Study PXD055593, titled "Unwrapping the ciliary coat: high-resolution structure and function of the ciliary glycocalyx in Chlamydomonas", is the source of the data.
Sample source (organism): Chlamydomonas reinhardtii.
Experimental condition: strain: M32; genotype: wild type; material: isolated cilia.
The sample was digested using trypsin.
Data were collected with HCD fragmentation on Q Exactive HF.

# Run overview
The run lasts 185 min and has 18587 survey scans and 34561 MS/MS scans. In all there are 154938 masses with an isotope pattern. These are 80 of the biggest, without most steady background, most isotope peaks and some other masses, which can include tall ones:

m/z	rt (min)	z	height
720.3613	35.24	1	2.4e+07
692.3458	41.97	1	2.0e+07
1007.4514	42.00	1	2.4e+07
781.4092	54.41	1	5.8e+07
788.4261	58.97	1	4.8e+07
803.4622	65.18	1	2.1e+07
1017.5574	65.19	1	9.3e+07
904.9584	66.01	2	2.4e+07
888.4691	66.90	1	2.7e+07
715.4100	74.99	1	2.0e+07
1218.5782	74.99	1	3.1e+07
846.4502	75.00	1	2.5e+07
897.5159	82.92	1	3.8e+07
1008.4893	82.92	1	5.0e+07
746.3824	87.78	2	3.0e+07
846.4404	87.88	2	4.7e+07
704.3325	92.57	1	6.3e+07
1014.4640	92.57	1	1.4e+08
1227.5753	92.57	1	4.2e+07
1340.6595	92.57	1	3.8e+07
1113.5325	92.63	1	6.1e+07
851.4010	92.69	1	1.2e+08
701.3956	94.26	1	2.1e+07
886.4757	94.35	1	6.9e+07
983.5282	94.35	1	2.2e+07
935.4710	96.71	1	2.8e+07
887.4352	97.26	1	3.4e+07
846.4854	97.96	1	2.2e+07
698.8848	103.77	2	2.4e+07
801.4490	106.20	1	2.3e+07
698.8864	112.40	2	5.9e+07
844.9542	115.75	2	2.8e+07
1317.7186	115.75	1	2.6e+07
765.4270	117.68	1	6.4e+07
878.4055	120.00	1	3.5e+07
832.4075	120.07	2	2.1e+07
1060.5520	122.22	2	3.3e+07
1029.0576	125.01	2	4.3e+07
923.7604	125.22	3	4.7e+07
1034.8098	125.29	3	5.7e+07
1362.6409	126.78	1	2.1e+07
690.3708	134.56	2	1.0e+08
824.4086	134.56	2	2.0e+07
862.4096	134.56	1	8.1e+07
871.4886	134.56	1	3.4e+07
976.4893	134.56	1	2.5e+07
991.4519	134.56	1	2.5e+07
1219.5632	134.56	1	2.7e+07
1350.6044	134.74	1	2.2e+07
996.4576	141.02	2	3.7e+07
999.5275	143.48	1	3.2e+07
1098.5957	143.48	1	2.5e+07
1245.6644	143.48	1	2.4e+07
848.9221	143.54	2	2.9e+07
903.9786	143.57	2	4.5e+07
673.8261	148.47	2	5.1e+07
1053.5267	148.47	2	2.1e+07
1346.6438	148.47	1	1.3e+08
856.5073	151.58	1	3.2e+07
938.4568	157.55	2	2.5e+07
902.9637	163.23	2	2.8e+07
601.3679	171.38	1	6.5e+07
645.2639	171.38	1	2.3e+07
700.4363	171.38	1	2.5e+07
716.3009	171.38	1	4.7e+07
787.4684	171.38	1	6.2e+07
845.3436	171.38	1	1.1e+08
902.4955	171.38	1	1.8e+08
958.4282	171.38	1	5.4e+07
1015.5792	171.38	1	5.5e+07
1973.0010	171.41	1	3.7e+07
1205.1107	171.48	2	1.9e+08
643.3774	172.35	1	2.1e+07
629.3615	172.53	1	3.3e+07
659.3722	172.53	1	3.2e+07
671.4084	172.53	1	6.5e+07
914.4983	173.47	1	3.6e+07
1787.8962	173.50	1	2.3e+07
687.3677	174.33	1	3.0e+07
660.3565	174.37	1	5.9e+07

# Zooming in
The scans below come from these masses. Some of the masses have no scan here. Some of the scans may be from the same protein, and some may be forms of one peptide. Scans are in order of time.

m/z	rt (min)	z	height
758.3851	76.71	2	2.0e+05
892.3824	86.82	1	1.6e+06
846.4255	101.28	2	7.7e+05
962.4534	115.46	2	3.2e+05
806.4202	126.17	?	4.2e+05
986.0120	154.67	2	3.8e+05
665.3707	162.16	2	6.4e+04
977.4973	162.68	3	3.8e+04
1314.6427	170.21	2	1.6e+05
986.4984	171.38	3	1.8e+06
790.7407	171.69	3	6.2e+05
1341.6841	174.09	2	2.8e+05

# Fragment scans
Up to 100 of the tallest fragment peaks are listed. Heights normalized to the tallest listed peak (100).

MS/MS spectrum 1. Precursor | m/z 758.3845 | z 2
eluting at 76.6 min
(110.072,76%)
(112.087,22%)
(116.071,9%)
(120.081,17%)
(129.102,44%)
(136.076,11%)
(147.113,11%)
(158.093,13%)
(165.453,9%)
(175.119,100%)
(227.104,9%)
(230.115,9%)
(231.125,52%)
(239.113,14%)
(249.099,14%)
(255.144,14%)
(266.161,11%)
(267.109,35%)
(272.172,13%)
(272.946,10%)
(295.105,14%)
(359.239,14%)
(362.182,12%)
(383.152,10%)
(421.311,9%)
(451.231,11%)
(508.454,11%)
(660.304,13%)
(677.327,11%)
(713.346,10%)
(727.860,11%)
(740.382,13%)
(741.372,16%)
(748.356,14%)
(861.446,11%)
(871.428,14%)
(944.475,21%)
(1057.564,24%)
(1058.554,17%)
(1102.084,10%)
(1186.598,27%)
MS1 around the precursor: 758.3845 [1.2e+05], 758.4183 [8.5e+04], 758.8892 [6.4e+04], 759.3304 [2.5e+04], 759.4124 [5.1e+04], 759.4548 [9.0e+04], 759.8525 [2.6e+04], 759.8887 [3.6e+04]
ID: KHEIM(+15.99)IAPEFER, probability 99%
Assignments: 175.119 is y1, 451.231 is y3, 677.327 is y5, 748.356 is y6, 861.446 is y7, 266.161 is b2, 158.093 is y1-17, 660.304 is y5-17, 1057.564 is y9-64, 110.072 is immonium H, 112.087 is immonium R-17, 120.081 is immonium F

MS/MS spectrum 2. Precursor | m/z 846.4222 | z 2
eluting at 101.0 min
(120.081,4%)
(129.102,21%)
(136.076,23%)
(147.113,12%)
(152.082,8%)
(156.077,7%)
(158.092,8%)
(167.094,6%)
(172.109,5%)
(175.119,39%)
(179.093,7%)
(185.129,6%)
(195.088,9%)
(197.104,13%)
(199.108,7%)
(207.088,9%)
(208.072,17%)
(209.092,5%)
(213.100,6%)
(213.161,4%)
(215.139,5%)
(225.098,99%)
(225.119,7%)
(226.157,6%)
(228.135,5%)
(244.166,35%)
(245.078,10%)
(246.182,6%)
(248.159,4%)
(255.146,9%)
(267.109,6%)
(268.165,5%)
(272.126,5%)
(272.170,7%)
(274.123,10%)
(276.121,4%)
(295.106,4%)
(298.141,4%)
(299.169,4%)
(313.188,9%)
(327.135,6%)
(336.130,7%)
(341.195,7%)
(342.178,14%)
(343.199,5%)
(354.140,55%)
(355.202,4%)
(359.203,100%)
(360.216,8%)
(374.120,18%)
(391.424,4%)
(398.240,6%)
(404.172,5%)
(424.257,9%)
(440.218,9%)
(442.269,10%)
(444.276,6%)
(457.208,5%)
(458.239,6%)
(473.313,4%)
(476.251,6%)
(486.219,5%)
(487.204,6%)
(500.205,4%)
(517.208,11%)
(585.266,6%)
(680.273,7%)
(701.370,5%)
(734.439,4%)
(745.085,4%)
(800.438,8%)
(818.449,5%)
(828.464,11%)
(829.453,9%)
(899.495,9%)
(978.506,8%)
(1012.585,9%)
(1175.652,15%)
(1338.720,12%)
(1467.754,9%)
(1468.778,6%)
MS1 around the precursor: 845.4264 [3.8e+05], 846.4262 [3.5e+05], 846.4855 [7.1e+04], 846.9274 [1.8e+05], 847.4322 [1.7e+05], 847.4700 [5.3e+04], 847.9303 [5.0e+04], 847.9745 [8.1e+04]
ID: SHEYYLVVVQDPSR, probability 99%
Assignments: 175.119 is y1, 359.203 is y3, 701.370 is y6, 800.438 is y7, 899.495 is y8, 1012.585 is y9, 1175.652 is y10, 1338.720 is y11, 1467.754 is y12, 225.098 is b2, 354.140 is b3, 517.208 is b4, 680.273 is b5, 158.092 is y1-17, 341.195 is y3-18, 342.178 is y3-17, 457.208 is y4-17, 585.266 is y5-17, 207.088 is b2-18, 336.130 is b3-18, 197.104 is a2, 213.161 is internal LV, 228.135 is internal VQ, 267.109 is internal HE, 327.135 is internal YY, 440.218 is internal YYL, 136.076 is immonium Y

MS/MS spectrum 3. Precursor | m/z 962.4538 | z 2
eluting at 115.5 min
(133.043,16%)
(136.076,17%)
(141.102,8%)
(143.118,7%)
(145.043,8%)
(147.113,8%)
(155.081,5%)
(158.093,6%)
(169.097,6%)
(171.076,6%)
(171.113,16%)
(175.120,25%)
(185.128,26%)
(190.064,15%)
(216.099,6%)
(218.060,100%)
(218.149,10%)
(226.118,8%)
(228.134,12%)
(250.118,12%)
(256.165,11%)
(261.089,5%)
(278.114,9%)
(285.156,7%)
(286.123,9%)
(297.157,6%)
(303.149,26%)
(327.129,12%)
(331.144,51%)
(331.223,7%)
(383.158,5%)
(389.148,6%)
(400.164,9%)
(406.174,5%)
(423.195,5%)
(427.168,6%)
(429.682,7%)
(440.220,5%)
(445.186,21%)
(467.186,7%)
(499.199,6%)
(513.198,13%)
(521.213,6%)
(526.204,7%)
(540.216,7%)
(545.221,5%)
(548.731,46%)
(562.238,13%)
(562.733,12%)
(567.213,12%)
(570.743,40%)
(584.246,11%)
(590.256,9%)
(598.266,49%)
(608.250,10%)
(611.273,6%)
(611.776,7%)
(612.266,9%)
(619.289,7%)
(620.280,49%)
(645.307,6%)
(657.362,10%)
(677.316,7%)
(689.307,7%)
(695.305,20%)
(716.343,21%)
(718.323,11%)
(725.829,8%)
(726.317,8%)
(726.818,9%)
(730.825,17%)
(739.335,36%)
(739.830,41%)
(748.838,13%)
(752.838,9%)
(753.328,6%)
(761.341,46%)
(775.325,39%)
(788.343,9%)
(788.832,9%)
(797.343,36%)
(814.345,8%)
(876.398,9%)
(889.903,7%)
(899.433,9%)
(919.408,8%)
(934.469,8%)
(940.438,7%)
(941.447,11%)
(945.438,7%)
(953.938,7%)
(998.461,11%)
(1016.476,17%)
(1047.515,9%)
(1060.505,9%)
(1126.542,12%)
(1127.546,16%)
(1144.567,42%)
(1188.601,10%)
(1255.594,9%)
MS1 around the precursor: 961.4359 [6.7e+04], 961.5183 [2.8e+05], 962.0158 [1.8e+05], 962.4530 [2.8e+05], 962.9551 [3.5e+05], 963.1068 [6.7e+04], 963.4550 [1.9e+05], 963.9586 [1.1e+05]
ID: unidentified

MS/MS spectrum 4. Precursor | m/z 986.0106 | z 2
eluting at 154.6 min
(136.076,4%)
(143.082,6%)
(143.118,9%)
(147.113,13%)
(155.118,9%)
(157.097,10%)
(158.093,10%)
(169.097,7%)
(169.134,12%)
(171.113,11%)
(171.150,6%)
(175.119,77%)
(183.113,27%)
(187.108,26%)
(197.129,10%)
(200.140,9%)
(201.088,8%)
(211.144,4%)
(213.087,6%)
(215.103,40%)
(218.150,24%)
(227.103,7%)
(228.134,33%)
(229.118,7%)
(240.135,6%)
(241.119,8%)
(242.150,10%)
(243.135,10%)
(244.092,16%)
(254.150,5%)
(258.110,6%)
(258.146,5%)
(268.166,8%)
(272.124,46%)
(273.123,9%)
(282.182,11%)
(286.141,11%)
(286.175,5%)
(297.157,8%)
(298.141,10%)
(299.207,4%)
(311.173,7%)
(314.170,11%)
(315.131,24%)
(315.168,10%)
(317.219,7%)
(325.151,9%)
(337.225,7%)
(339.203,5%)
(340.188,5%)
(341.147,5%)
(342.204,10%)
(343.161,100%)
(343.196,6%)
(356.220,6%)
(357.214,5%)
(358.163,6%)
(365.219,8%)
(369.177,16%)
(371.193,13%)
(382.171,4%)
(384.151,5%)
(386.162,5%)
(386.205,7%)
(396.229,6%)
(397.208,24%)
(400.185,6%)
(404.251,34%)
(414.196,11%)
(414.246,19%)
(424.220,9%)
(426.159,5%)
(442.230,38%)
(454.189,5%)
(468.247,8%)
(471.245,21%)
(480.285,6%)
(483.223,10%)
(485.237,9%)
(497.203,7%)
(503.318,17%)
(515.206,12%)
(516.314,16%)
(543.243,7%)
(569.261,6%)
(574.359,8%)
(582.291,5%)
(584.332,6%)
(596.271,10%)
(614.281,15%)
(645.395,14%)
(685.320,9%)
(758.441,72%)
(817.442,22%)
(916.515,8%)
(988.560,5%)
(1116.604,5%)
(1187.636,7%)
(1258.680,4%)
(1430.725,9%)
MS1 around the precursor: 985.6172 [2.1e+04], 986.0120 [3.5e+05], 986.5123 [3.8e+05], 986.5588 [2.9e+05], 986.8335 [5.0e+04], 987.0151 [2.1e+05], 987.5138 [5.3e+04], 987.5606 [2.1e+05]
ID: GAVDVVGDAAEAVGDAAVSVAK, probability 99%
Assignments: 147.113 is y1, 218.150 is y2, 317.219 is y3, 404.251 is y4, 503.318 is y5, 574.359 is y6, 645.395 is y7, 817.442 is y9, 916.515 is y10, 1116.604 is y12, 1187.636 is y13, 1258.680 is y14, 1430.725 is y16, 228.134 is b3, 343.161 is b4, 442.230 is b5, 299.207 is y3-18, 325.151 is b4-18, 424.220 is b5-18, 200.140 is a3, 315.168 is a4, 240.135 is internal AVS-18, 242.150 is internal AAV, 244.092 is internal GDA, 258.110 is internal DAA, 258.146 is internal AVS, 268.166 is internal VSV-18, 272.124 is internal VGD, 286.141 is internal AVD, 286.175 is internal VSV, 314.170 is internal VDV, 315.131 is internal GDAA, 357.214 is internal AVSV, 371.193 is internal DVVG

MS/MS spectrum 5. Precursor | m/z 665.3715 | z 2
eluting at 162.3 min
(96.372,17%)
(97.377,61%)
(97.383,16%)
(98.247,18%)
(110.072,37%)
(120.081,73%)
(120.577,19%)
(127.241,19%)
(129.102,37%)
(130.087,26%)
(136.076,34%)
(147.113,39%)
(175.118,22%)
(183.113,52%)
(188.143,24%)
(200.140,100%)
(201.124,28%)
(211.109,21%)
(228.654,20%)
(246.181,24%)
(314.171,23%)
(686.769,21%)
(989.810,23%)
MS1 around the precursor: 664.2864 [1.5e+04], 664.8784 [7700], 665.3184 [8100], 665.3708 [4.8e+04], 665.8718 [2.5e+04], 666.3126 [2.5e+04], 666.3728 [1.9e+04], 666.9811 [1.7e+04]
ID: none found

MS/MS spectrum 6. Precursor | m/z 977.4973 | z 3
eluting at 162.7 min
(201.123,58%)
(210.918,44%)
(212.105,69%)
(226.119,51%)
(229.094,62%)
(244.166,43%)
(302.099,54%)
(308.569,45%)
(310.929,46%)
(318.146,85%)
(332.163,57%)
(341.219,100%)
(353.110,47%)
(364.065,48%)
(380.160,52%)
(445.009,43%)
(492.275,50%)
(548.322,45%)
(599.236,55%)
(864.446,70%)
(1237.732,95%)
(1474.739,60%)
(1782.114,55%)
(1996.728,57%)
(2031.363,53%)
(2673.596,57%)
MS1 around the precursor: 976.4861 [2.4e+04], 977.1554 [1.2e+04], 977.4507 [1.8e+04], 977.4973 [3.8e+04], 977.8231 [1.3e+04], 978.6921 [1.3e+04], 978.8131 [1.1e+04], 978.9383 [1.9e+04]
ID: unknown

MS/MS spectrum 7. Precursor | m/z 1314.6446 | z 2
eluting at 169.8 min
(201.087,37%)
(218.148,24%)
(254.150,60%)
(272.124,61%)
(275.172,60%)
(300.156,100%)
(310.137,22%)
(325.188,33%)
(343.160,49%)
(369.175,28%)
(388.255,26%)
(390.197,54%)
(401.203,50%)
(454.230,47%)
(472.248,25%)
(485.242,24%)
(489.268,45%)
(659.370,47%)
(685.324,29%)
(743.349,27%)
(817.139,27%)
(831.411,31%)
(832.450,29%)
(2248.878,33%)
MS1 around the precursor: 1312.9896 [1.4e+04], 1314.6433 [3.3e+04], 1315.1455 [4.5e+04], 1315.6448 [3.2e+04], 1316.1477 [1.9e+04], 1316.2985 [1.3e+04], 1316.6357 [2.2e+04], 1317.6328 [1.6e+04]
ID: ATVEAVGDVAEAAGDVAEAAGDAVVDGAK, probability 90%
Assignments: 218.148 is y2, 275.172 is y3, 390.197 is y4, 489.268 is y5, 659.370 is y7, 831.411 is y9, 401.203 is b4, 472.248 is b5, 743.349 is b8, 685.324 is y15-18^2+, 254.150 is b3-18, 454.230 is b5-18, 201.087 is internal EA, 272.124 is internal VGD, 300.156 is internal VEA, 343.160 is internal AVGD

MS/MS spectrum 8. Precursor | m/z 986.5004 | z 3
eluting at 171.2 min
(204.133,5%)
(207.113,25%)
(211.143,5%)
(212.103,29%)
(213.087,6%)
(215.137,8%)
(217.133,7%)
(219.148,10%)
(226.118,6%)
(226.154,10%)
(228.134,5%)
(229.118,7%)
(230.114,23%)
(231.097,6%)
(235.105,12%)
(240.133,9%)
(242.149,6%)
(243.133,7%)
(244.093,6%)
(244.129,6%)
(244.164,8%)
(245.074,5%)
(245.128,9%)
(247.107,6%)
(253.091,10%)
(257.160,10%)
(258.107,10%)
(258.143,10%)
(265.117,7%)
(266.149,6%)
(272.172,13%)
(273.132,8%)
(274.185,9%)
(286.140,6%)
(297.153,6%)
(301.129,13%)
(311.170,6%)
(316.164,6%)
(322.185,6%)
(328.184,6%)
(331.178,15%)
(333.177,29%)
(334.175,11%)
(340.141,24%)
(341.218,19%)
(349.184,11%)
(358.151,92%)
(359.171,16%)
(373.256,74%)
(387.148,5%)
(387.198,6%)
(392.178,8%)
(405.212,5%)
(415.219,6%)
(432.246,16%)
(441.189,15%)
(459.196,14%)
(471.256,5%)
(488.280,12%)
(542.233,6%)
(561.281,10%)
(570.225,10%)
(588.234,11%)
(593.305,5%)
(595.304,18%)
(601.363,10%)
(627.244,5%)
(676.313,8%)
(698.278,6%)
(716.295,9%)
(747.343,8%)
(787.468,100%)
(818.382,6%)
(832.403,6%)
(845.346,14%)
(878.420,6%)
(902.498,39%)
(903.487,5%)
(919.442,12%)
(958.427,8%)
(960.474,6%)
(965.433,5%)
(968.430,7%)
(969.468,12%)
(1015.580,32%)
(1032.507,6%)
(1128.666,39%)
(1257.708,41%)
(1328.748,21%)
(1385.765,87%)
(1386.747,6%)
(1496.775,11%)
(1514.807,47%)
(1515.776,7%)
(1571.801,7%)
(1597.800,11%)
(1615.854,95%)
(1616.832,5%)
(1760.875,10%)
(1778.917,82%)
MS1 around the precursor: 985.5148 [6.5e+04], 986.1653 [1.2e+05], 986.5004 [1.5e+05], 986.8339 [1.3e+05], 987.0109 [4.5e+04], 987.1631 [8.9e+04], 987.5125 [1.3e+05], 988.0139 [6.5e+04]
ID: AASFVADGVEGAIDHVQSGIITAADEVGEK at M+1, probability 85%
Assignments: 333.177 is y3, 432.246 is y4, 561.281 is y5, 676.313 is y6, 747.343 is y7, 818.382 is y8, 919.442 is y9, 1032.507 is y10, 230.114 is b3, 258.143 is y2-18, 415.219 is y4-17, 593.305 is y12-17^2+, 212.103 is b3-18, 359.171 is b4-18

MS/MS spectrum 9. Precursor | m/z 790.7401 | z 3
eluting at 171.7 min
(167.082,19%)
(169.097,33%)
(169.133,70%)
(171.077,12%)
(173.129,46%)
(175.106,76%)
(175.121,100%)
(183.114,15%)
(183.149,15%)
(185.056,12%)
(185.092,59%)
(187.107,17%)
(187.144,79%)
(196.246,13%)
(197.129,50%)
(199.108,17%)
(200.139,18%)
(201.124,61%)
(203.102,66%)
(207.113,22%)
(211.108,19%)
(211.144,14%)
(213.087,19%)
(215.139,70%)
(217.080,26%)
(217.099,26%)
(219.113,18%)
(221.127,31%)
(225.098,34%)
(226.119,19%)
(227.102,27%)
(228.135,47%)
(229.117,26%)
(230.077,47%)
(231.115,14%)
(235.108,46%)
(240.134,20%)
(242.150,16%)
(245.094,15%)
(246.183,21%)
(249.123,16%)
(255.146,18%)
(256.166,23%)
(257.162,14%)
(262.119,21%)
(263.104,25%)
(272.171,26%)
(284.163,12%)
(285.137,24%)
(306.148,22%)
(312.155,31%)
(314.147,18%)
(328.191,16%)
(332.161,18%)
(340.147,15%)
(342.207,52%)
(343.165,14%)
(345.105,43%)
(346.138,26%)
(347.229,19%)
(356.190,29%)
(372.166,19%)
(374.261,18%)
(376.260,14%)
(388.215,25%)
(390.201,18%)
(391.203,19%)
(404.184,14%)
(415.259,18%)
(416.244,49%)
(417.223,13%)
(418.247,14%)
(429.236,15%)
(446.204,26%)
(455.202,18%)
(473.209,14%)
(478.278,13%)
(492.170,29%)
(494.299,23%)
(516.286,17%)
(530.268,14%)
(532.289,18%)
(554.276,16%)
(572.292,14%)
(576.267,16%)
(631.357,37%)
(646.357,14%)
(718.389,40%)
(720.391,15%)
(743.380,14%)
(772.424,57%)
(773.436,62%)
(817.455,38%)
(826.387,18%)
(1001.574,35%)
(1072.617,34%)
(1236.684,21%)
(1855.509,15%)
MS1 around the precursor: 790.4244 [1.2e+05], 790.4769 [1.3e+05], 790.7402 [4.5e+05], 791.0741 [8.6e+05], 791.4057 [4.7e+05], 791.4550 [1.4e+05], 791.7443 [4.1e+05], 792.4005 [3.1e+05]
ID: TTFDNDLTVQYAALVSHFTVK, probability 90%
Assignments: 246.183 is y2, 347.229 is y3, 494.299 is y4, 631.357 is y5, 718.389 is y6, 817.455 is y7, 1001.574 is y9, 1072.617 is y10, 203.102 is b2, 773.436 is y14-18^2+, 185.092 is b2-18, 332.161 is b3-18, 175.106 is a2

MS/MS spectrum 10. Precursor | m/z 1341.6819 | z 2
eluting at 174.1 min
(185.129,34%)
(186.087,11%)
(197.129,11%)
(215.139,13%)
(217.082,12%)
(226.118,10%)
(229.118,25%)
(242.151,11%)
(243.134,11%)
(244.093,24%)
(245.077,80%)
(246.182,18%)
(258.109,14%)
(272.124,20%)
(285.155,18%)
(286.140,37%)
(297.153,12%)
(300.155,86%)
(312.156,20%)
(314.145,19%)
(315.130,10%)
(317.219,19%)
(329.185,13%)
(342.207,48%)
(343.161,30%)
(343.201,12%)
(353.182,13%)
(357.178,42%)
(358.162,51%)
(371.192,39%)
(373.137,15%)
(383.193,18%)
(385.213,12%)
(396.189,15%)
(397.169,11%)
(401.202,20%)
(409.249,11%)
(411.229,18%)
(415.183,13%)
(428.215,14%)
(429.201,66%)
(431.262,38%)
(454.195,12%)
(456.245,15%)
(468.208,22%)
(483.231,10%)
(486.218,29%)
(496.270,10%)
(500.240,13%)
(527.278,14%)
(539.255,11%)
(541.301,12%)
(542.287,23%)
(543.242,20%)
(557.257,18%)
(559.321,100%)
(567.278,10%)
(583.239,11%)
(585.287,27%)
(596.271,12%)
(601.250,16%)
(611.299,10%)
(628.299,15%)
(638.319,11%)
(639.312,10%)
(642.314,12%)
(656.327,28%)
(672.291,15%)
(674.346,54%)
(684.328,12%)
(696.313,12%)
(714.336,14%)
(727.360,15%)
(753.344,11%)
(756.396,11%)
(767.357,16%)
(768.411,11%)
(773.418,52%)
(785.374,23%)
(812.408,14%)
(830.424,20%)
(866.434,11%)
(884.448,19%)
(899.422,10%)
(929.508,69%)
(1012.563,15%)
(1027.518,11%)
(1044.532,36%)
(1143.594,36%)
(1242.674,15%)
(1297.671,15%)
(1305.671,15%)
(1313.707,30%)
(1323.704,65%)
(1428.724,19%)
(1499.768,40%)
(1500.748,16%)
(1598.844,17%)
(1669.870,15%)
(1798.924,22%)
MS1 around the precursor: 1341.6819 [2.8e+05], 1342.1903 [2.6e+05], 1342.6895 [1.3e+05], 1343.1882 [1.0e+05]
ID: ALDEIGDAVEAVADAVVDGVVDGANAVK, probability 99%
Assignments: 246.182 is y2, 317.219 is y3, 431.262 is y4, 559.321 is y6, 674.346 is y7, 773.418 is y8, 929.508 is y10, 1044.532 is y11, 1143.594 is y12, 1242.674 is y13, 1313.707 is y14, 1428.724 is y15, 1499.768 is y16, 1598.844 is y17, 1669.870 is y18, 1798.924 is y19, 185.129 is b2, 300.155 is b3, 429.201 is b4, 542.287 is b5, 714.336 is b7, 785.374 is b8, 884.448 is b9, 756.396 is y8-17, 1027.518 is y11-17, 696.313 is b7-18, 767.357 is b8-18, 866.434 is b9-18, 401.202 is a4, 186.087 is internal AN, 215.139 is internal EI-28, 217.082 is internal DE-28, 229.118 is internal LD, 242.151 is internal AVA, 243.134 is internal EI, 244.093 is internal GDA, 245.077 is internal DE, 258.109 is internal ADA, 272.124 is internal VDG, 285.155 is internal NAV, 286.140 is internal IGD, 314.145 is internal GANA, 343.161 is internal GDAV, 357.178 is internal IGDA, 358.162 is internal LDE, 371.192 is internal AVEA, 415.183 is internal DEIG

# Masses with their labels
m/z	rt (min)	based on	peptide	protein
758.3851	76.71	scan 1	KHEIM(+15.99)IAPEFER	LC7
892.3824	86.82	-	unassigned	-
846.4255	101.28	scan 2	SHEYYLVVVQDPSR	LC7
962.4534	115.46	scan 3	unassigned	-
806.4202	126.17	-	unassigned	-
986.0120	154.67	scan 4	GAVDVVGDAAEAVGDAAVSVAK	Uncharacterized protein (A0A2K3CYS9)
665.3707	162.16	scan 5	unassigned	-
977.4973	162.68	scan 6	unassigned	-
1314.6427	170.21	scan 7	ATVEAVGDVAEAAGDVAEAAGDAVVDGAK	Uncharacterized protein (A0A2K3CYS9)
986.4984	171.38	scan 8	AASFVADGVEGAIDHVQSGIITAADEVGEK at M+1	Uncharacterized protein (A0A2K3CYS9)
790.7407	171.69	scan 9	TTFDNDLTVQYAALVSHFTVK	LC7
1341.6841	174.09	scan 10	ALDEIGDAVEAVADAVVDGVVDGANAVK	Uncharacterized protein (A0A2K3CYS9)

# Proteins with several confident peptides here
- Scans 1, 2 and 9: 3 peptides of Dynein light chain roadblock (LC7, Q9SWQ6). These scans cover residues 35-55 and 78-103 of its 105 residues.
- Scans 4, 7, 8 and 10: 4 peptides of Uncharacterized protein (CHLRE_14g632350v5, A0A2K3CYS9). These scans cover residues 56-83, 99-120, 260-288 and 297-326 of its 394 residues.